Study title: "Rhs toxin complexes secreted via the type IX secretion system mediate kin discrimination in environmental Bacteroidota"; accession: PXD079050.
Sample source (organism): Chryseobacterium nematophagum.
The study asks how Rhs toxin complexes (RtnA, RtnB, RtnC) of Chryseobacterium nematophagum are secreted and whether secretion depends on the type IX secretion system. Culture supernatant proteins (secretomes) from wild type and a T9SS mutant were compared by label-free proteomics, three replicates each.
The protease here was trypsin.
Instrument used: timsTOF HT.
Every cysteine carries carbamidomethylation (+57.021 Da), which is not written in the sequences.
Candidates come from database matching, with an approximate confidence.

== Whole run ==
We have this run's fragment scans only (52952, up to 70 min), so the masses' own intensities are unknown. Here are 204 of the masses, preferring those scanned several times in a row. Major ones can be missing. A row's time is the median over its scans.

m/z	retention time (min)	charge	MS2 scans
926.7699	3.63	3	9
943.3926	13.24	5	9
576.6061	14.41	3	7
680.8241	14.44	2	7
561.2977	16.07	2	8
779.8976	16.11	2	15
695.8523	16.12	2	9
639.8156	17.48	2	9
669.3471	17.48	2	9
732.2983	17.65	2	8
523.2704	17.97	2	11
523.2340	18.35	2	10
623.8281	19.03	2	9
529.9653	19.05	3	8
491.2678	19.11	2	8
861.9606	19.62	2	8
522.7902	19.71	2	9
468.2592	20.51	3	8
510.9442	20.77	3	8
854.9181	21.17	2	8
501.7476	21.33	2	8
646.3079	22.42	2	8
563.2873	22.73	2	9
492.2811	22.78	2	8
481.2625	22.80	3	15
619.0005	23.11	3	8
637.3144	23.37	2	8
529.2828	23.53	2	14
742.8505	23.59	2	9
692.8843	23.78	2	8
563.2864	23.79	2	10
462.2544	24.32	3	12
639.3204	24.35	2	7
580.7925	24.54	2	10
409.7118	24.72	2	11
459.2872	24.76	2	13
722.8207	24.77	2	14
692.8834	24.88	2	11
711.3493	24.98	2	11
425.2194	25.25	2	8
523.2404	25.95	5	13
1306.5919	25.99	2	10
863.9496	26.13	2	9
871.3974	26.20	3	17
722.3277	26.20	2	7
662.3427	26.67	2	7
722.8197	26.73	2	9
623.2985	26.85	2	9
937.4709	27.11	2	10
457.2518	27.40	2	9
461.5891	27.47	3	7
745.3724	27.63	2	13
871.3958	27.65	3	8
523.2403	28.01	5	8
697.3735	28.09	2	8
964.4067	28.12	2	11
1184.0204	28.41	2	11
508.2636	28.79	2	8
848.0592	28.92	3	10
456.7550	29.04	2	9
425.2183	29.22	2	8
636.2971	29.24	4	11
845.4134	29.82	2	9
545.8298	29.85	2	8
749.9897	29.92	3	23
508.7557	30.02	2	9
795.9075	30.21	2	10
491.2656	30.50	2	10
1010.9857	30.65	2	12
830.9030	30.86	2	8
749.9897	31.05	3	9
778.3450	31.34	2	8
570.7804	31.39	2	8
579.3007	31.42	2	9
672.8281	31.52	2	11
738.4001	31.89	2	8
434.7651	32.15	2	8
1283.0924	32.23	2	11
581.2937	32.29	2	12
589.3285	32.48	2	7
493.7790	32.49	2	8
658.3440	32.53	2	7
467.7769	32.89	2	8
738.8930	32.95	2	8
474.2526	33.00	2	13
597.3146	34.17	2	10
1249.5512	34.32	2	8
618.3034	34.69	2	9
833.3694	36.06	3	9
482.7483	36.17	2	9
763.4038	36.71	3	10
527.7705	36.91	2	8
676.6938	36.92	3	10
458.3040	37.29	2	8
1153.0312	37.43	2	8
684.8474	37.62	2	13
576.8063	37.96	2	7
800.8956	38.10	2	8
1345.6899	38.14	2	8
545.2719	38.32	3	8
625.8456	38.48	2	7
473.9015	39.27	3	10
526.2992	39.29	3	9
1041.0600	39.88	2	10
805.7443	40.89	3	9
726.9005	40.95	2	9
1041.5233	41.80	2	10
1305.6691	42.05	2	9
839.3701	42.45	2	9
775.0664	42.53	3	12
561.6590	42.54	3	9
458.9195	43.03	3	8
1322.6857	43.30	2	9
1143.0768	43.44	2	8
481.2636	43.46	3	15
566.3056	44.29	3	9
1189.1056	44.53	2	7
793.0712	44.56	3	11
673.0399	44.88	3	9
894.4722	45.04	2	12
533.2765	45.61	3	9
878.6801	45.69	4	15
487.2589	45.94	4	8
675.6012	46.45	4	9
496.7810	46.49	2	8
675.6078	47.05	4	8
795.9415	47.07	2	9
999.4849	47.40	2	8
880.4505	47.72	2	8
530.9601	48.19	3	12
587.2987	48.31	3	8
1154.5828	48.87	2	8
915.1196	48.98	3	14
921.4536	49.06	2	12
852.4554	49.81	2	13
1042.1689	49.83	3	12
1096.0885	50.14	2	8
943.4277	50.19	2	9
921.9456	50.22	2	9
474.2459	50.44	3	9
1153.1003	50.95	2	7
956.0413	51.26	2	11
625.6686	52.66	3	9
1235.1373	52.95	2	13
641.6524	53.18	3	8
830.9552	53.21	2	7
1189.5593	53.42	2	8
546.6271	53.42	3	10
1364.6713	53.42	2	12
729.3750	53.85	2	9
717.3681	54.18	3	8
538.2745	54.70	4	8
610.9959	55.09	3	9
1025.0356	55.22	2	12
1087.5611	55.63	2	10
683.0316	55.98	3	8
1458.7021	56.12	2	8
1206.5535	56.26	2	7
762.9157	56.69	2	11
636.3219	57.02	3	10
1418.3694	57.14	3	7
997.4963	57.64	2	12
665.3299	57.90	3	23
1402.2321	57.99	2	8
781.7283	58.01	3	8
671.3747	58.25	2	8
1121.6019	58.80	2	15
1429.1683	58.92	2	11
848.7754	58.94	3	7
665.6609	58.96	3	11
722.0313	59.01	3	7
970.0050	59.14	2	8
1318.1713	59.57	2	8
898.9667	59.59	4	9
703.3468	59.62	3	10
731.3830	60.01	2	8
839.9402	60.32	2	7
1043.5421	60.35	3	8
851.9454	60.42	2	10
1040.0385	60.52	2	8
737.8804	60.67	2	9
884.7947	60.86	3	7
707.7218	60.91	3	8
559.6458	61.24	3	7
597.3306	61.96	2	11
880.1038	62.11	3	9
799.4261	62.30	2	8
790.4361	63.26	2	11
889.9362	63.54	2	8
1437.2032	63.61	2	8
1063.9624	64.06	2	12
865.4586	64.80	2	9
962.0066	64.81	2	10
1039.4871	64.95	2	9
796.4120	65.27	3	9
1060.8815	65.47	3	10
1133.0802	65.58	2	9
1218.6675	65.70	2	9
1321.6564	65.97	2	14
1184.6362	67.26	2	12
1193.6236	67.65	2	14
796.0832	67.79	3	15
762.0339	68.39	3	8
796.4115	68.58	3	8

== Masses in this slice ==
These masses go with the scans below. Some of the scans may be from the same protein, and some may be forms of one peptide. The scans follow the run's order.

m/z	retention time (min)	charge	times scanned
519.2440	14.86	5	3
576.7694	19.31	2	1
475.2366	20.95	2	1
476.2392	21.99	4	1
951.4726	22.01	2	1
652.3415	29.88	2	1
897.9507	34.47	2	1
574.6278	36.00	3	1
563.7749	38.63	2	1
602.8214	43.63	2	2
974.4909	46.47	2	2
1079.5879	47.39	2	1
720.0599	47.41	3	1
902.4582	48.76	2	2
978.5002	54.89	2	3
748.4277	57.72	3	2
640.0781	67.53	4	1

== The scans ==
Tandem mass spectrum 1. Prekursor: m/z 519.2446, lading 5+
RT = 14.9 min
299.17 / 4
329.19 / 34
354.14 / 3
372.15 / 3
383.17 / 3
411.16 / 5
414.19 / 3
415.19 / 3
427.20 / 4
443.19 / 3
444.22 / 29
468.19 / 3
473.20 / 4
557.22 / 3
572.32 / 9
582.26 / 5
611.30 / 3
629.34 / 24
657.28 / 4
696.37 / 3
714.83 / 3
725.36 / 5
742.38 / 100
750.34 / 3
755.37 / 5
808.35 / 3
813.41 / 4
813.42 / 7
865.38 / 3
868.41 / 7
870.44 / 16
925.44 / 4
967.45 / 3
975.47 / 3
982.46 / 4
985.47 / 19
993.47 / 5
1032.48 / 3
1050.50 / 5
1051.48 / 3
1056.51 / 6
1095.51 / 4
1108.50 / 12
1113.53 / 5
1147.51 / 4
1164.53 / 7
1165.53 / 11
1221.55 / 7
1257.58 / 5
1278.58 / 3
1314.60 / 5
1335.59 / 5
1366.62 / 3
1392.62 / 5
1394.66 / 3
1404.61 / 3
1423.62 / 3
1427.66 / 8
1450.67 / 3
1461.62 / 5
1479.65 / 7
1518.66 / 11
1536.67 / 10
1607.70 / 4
Possible sequences: none found

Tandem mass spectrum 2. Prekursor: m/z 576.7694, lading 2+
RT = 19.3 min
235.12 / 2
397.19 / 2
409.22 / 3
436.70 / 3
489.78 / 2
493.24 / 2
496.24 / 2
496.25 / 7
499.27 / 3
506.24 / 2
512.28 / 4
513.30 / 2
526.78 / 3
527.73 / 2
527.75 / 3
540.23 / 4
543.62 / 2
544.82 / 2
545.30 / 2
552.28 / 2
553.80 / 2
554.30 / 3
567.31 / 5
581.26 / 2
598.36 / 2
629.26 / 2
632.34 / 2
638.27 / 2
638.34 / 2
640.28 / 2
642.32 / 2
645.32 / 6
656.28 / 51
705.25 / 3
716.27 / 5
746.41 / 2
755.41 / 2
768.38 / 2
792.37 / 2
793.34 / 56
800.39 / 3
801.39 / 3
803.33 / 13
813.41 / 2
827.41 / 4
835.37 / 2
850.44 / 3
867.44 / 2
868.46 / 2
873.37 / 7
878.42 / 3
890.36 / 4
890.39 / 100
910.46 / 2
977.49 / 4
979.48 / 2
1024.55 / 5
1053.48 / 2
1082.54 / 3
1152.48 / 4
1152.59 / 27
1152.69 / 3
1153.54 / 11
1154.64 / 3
Possible sequences:
* VYPHCSYAR (0.99)
Identified fragments:
  890.39 y7
  793.34 y6
  656.28 y5
  873.37 y7-NH3
  496.25 y4
  409.22 y3
  436.70 y7-H2O++
  638.27 y5-H2O
  235.12 internal-PH

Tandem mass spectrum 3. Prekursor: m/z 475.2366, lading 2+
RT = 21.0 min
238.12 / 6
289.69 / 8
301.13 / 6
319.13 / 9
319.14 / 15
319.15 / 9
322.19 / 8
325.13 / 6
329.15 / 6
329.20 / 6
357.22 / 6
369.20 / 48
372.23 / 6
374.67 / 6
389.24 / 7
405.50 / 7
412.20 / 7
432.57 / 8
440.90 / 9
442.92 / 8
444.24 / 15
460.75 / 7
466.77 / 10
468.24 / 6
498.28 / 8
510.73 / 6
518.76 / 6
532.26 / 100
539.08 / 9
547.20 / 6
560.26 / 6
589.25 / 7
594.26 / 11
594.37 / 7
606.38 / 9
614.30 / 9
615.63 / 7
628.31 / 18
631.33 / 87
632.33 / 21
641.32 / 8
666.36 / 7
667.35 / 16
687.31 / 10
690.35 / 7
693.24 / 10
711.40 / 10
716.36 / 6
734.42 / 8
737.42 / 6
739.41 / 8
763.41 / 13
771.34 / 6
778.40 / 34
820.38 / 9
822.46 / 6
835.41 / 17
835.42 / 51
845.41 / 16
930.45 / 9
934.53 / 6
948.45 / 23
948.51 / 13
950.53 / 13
Possible sequences:
* NGFVYHGR (0.99)
Identified fragments:
  532.26 y4
  631.33 y5
  835.42 y7
  369.20 y3
  778.40 y6
  319.14 b3
  614.30 y5-NH3
  301.13 b3-H2O

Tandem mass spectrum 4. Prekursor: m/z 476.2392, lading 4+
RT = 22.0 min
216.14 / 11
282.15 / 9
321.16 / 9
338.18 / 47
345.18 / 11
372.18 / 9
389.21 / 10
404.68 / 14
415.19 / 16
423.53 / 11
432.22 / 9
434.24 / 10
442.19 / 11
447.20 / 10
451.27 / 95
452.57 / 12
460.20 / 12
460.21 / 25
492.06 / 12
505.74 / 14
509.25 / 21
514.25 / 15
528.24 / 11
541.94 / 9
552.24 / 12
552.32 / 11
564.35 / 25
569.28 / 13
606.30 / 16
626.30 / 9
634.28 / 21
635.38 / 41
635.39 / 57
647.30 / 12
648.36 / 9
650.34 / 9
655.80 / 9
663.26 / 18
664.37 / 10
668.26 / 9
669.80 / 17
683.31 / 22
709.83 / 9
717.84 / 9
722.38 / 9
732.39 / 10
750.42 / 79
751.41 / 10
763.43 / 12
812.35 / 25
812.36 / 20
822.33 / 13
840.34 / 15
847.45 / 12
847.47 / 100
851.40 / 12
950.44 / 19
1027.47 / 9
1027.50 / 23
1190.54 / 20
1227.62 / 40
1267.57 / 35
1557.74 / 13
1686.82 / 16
Possible sequences:
* SKEDSKENHPDAIIYR (0.99)
Identified fragments:
  847.47 y7
  451.27 y3
  750.42 y6
  338.18 y2
  635.38 y5
  1227.62 y10
  1267.57 b11
  564.35 y4
  509.25 internal-KENH
  634.28 b11++
  669.80 b12++
  1686.82 y14
  452.57 y11+++
  442.19 b4-H2O
  345.18 b3
  216.14 b2
  528.24 b9++
  434.24 y3-NH3
  321.16 y2-NH3
  717.84 b13-NH3++

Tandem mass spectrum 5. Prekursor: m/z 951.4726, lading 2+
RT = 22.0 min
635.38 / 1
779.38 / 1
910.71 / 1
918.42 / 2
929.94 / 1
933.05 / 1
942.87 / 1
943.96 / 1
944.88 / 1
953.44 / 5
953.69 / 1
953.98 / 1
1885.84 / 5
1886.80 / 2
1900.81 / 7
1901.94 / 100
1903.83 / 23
Possible sequences:
* SKEDSKENHPDAIIYR (0.60)
Identified fragments:
  1901.94 precursor
  918.42 b8
  635.38 y5
  779.38 y13++

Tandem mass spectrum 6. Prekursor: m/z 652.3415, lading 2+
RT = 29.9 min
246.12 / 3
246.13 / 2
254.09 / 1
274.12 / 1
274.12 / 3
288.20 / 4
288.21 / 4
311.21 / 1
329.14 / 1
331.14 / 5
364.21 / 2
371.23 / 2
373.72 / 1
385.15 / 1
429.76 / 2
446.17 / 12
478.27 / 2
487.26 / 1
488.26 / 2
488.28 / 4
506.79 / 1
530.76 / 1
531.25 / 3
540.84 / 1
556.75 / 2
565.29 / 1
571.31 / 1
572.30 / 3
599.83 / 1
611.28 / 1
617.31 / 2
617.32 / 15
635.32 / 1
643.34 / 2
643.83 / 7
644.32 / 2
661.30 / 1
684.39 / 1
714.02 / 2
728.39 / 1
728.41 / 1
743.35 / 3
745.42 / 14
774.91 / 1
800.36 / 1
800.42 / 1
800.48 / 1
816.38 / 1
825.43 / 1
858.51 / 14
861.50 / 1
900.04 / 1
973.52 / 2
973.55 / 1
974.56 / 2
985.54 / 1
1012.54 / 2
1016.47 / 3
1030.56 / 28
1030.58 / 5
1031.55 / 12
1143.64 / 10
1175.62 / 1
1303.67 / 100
Possible sequences:
* CLGDIKEAEIR (0.99)
Identified fragments:
  1303.67 precursor
  1030.56 y9
  617.32 y5
  745.42 y6
  858.51 y7
  446.17 b4
  1143.64 y10
  643.83 precursor-NH3++
  331.14 b3
  488.28 y4
  288.21 y2
  274.12 b2
  1016.47 b9
  1012.54 y9-H2O
  429.76 y7++
  371.23 internal-IKE
  478.27 y8-H2O++
  246.13 a2
  364.21 y6-H2O++
  973.52 y8
  728.39 y6-NH3

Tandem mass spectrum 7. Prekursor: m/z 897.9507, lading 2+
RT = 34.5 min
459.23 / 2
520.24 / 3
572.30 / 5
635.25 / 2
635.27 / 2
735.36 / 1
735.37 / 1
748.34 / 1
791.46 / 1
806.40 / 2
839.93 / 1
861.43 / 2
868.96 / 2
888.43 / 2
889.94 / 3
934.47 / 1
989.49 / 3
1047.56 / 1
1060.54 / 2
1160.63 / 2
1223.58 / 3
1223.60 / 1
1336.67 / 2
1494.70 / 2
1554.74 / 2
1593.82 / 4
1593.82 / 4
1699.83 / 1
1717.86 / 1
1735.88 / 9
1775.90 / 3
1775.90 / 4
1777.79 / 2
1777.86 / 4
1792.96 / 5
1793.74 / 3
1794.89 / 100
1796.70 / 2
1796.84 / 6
Possible sequences:
* SNKEIYAQLIDDNSGK (0.99)
Identified fragments:
  1794.89 precursor
  572.30 b5
  1593.82 y14
  989.49 y9
  520.24 y5
  861.43 y8
  1160.63 b10
  1060.54 y10
  1336.67 y12
  459.23 b4
  635.27 y6
  806.40 b7
  934.47 b8
  1047.56 b9
  735.37 b6
  1223.60 y11
  748.34 y7

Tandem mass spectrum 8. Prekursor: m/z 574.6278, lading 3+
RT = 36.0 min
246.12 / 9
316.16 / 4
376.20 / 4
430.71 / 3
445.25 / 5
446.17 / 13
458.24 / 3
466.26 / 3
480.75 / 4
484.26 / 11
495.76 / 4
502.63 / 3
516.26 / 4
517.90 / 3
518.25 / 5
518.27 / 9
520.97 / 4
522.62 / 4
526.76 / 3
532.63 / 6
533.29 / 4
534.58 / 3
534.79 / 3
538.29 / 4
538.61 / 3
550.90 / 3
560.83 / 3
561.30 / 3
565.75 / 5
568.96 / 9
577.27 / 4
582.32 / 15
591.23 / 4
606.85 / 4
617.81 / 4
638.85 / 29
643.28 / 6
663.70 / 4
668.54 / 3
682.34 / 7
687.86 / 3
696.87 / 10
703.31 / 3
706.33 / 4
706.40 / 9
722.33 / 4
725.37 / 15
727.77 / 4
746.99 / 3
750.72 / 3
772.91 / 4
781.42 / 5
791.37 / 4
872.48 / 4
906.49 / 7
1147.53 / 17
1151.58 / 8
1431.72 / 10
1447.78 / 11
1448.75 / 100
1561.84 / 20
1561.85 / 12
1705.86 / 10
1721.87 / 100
Relative to scan 6, this peptide measures about 418.19 Da heavier. Recurring here: scan 6's b4. Moved by the same mass, divided by the ion's charge: that scan's y2 to 706.40 (y5 here), y4 to 906.49 (y7 here), y7++ to 638.85 (y10++ here), y9 to 1448.75 (y12 here), y10 to 1561.84 (y13 here).
Possible sequences:
* CLGDIKEAEIRFDR (0.99)
Identified fragments:
  1721.87 precursor
  1448.75 y12
  638.85 y10++
  1561.84 y13
  582.32 y9++
  446.17 b4
  1431.72 y12-NH3
  518.27 y8++
  706.40 y5
  568.96 precursor-NH3+++
  246.12 a2
  906.49 y7
  781.42 y13++
  772.91 y13-NH3++
  687.86 y11-NH3++

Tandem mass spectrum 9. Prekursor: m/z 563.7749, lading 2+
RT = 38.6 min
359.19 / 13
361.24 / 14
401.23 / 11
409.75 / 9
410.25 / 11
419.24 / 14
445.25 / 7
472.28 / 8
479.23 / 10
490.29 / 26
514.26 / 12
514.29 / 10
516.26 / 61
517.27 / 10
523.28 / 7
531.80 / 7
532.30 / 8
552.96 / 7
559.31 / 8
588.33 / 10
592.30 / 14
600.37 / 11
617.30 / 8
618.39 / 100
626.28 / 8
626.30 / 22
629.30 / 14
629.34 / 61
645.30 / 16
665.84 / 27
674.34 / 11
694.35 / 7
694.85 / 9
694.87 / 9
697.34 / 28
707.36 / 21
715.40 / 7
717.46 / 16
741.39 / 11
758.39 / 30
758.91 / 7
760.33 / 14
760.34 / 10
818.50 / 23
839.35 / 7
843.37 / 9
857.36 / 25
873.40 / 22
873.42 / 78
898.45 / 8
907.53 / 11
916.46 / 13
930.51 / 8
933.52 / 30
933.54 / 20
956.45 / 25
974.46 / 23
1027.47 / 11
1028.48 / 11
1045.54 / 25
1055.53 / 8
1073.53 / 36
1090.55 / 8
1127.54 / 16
Possible sequences:
* VGLCAFGMSGK (0.90)
Identified fragments:
  697.34 y7
  857.36 y8
  626.30 y6
  1028.48 y10 13C
  1027.47 y10
  479.23 y5
  839.35 y8-H2O

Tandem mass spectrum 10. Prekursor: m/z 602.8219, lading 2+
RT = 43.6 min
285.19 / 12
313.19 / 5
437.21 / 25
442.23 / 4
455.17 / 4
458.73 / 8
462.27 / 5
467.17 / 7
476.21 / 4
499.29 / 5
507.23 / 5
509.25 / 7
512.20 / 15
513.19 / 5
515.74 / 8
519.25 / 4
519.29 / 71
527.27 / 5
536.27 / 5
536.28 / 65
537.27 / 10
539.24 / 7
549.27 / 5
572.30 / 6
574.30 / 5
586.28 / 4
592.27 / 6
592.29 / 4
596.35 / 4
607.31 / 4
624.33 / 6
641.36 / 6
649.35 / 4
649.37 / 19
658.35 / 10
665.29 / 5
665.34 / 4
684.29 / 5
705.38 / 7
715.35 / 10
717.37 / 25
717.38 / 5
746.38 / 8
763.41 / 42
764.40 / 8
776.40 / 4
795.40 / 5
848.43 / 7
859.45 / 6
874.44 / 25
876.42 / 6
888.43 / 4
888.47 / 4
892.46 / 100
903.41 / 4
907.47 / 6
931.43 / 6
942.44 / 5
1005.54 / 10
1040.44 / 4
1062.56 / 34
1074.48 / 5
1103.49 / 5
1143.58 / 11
Possible sequences:
* AAGIENIVFDR (0.99)
Identified fragments:
  892.46 y7
  536.28 y4
  763.41 y6
  1062.56 y9
  437.21 y3
  874.44 y7-H2O
  649.37 y5
  285.19 a4
  1005.54 y8
  746.38 y6-NH3
  539.24 b6-NH3
  313.19 b4
  442.23 b5

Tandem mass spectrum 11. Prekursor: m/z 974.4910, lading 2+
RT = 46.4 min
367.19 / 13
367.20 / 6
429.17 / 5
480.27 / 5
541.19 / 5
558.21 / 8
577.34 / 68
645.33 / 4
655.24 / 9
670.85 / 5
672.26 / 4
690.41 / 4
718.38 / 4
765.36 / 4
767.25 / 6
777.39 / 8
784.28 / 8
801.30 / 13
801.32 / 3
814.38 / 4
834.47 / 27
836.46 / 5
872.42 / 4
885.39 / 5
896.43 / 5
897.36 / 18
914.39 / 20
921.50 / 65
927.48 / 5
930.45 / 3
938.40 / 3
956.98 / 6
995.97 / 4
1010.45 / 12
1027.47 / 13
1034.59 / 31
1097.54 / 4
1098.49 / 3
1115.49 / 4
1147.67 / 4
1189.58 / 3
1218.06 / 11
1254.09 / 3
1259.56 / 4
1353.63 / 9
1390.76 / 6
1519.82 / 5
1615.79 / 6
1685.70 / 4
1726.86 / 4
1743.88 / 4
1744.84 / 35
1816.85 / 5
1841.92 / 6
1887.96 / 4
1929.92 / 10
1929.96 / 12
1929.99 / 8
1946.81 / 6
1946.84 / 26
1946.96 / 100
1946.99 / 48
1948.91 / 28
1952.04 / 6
Possible sequences:
* ADNQENELISGSLPIYGK (0.65)
* ADNQENELISGSLPLYGK (0.35)
These differ only by I and L, which have the same mass.
Identified fragments (first sequence):
  577.34 y5
  921.50 y9
  1744.84 b16
  1034.59 y10
  834.47 y8
  914.39 b8
  897.36 b8-NH3
  1027.47 b9
  801.30 b7
  1010.45 b9-NH3
  655.24 b6-NH3
  1353.63 b13-H2O
  784.28 b7-NH3
  558.21 b5
  1390.76 y13
  367.20 y3
  480.27 y4
  541.19 b5-NH3
  1519.82 y14
  429.17 b4
  672.26 b6
  690.41 y6
  1147.67 y11
  1743.88 y16-H2O
  1726.86 b16-H2O
  930.45 y17-NH3++

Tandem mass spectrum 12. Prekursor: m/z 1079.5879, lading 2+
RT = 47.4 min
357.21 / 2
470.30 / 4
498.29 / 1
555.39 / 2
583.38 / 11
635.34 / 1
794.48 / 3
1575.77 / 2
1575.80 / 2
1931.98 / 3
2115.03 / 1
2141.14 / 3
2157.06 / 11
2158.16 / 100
Possible sequences:
* LIKDIPNPEFNEIYLSPR (0.90)
Identified fragments:
  2158.16 precursor
  583.38 b5
  470.30 b4
  1931.98 y16
  794.48 b7
  1575.77 y13
  635.34 y5

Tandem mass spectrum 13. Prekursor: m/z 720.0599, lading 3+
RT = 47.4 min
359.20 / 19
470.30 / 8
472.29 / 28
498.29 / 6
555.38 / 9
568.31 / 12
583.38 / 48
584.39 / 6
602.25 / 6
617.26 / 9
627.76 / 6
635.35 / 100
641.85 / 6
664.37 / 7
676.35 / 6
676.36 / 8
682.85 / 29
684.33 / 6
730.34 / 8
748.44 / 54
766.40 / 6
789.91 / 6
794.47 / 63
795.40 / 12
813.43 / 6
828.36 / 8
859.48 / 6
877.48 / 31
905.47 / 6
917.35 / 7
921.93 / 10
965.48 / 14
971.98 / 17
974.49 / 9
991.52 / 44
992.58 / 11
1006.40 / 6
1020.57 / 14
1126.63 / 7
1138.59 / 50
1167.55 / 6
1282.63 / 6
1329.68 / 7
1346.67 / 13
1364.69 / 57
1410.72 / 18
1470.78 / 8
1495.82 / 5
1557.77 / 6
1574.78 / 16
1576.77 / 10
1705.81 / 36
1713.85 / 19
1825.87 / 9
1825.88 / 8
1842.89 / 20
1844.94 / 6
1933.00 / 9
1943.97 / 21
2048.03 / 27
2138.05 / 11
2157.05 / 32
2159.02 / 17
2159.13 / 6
Same neutral mass as scan 12, at another charge and at about the same time. Recurring here: scan 12's b4, b5, b7 and y5.
Possible sequences:
* LIKDIPNPEFNEIYLSPR (0.99)
Identified fragments:
  635.35 y5
  794.47 b7
  1364.69 y11
  748.44 y6
  1138.59 y9
  583.38 b5
  991.52 y8
  877.48 y7
  682.85 y11++
  472.29 y4
  359.20 y3
  1410.72 b12
  1020.57 b9
  1346.67 y11-H2O
  992.58 a9
  555.38 a5
  617.26 internal-PEFNE
  974.49 y8-NH3
  470.30 b4
  730.34 internal-PEFNEI
  1557.77 y13-H2O
  859.48 y7-H2O

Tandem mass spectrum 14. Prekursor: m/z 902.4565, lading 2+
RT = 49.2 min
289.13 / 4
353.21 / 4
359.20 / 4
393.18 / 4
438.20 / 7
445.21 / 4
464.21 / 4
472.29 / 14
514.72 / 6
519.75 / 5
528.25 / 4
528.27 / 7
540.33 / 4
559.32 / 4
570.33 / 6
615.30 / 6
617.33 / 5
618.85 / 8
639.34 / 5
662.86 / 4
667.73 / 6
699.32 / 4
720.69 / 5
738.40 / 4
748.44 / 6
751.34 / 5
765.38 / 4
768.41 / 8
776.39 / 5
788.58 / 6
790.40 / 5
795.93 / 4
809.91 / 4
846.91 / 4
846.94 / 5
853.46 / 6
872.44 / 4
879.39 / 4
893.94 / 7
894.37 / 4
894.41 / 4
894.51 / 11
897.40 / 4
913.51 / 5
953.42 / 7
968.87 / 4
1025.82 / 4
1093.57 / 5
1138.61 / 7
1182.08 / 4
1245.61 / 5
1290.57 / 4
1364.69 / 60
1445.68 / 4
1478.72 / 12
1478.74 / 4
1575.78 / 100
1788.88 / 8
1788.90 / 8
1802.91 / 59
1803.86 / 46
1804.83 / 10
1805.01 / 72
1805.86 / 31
Compared with scan 13, the neutral mass is about 354.26 Da lighter. Shared peaks include scan 13's y4, y6, y9 and y11.
Possible sequences:
* DIPNPEFNEIYLSPR (0.99)
Identified fragments:
  1575.78 y13
  1364.69 y11
  472.29 y4
  1478.72 y12
  1138.61 y9
  438.20 internal-PNPE
  893.94 precursor-NH3++
  748.44 y6
  617.33 y5-H2O
  699.32 internal-PNPEFN
  1445.68 b12

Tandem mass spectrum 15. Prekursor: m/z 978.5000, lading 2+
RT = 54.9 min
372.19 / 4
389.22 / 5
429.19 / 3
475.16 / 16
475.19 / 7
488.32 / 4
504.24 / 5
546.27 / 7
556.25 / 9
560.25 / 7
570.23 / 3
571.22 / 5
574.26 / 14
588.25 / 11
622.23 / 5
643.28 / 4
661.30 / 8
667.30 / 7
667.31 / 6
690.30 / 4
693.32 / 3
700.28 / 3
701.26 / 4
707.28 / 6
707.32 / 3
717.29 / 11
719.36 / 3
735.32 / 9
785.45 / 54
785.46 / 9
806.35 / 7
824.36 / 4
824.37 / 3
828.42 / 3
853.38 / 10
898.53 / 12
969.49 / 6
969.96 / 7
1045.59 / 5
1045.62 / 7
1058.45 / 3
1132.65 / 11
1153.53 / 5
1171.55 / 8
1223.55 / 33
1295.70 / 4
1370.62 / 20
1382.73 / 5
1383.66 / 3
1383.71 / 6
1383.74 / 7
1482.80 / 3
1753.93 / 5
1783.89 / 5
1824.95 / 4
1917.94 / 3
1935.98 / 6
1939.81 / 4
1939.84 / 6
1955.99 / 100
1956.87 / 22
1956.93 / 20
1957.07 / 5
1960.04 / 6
Possible sequences:
* MAGSGAVSYSFLPAESIIR (0.99)
Identified fragments:
  1955.99 precursor
  785.45 y7
  574.26 b7
  898.53 y8
  1132.65 y10
  556.25 b7-H2O
  661.30 b8
  1171.55 b12
  546.27 a7
  806.35 b9-H2O
  475.19 b6
  969.49 precursor-H2O++
  1382.73 y12
  1153.53 b12-H2O
  1753.93 y17
  1045.59 y9
  1295.70 y11
  824.36 b9
  643.28 b8-H2O
  488.32 y4
  1824.95 y18
  1058.45 b11
Probable second peptide in the scan: MNNDIFPCLWYDGNAK [z=2] - y4 389.22, b4 475.16, y5 504.24, b5 588.25, b6 735.32, y7 853.38, y10 1223.55, y11 1370.62

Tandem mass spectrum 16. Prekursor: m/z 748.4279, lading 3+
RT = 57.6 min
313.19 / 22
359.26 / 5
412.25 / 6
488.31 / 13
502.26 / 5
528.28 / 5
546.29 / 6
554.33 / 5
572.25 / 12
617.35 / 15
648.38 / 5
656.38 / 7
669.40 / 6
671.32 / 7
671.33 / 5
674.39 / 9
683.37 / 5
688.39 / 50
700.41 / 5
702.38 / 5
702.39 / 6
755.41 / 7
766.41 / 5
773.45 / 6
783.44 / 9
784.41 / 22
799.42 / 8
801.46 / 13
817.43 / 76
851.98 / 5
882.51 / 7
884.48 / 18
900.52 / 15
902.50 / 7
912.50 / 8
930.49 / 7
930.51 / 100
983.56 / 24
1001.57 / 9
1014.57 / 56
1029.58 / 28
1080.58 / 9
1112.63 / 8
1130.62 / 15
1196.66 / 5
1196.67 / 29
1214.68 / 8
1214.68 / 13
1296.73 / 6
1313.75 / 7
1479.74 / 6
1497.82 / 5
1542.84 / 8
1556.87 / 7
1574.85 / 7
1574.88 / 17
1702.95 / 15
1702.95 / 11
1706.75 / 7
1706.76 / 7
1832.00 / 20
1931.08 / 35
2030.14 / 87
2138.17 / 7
Possible sequences:
* NVVVEKPFTVTVLEAEELVK (0.99)
Identified fragments:
  930.51 y8
  2030.14 y18
  817.43 y7
  1014.57 b9
  688.39 y6
  1931.08 y17
  1196.67 b11-H2O
  1029.58 y9
  313.19 b3
  1832.00 y16
  1574.88 y14
  617.35 y5
  1130.62 y10
  488.31 y4
  1702.95 y15
  912.50 y8-H2O
  1214.68 b11
  1112.63 y10-H2O
  799.42 y7-H2O
  1556.87 y14-H2O
  1313.75 b12
  546.29 internal-PFTVT
  1296.73 b12-NH3
  669.40 b6
  412.25 b4
  359.26 y3
  851.98 y15++
  648.38 b12-H2O++

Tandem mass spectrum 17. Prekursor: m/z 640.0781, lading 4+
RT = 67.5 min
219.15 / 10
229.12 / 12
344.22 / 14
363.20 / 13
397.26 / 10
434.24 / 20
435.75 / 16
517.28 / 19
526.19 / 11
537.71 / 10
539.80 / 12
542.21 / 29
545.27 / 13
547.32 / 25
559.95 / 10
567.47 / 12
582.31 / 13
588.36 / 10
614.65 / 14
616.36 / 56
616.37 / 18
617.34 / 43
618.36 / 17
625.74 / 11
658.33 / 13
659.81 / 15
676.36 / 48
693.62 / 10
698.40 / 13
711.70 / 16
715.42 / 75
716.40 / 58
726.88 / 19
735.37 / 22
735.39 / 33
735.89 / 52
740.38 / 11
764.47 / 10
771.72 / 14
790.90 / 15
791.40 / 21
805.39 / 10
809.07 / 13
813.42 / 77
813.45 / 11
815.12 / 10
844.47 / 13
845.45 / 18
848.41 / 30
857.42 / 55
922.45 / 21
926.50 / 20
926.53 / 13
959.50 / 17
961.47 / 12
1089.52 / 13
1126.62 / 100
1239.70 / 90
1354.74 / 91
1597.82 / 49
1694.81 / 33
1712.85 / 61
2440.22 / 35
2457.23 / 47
Possible sequences: unidentified

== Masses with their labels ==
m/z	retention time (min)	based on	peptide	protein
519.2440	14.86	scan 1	unassigned	-
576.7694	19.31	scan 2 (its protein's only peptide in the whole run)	VYPHCSYAR	GNAT family N-acetyltransferase (A0A3M7LGG5) (rests on one peptide)
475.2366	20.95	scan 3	NGFVYHGR	rplR
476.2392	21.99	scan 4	SKEDSKENHPDAIIYR	Oxidoreductase (A0A3M7L910)
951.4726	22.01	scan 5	SKEDSKENHPDAIIYR (uncertain)	Oxidoreductase (A0A3M7L910), if the peptide is right
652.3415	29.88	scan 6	CLGDIKEAEIR	Oxidoreductase (A0A3M7L910)
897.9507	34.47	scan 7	SNKEIYAQLIDDNSGK	rplR
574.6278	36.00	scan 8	CLGDIKEAEIRFDR	Oxidoreductase (A0A3M7L910)
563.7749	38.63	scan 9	VGLCAFGMSGK	Oxidoreductase (A0A3M7L910)
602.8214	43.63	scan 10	AAGIENIVFDR	rplR
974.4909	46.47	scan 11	ADNQENELISGSLPIYGK (I or L uncertain)	Oxidoreductase (A0A3M7L910)
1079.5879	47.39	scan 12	LIKDIPNPEFNEIYLSPR	Aminopeptidase (A0A3M7L8Z8)
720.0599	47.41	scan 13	LIKDIPNPEFNEIYLSPR	Aminopeptidase (A0A3M7L8Z8)
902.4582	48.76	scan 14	DIPNPEFNEIYLSPR	Aminopeptidase (A0A3M7L8Z8)
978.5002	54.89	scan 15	MAGSGAVSYSFLPAESIIR	Aminopeptidase (A0A3M7L8Z8)
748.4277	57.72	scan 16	NVVVEKPFTVTVLEAEELVK	Oxidoreductase (A0A3M7L910)
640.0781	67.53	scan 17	unassigned	-

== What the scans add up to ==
- Scans 3, 7 and 10: 3 peptides of Large ribosomal subunit protein uL18 (rplR, A0A3M7LGA2). These scans cover residues 34-49 and 84-102 of its 117 residues.
- Scans 4, 6, 8, 9, 11 and 16: 6 peptides of Oxidoreductase (D1632_16710, A0A3M7L910). These scans cover residues 6-16, 38-53, 89-108, 140-153 and 254-271 of its 352 residues. Scan 5 may belong here too.
- Scans 12, 13, 14 and 15: 3 peptides of Aminopeptidase (D1632_16650, A0A3M7L8Z8). These scans cover residues 599-616 and 657-675 of its 947 residues.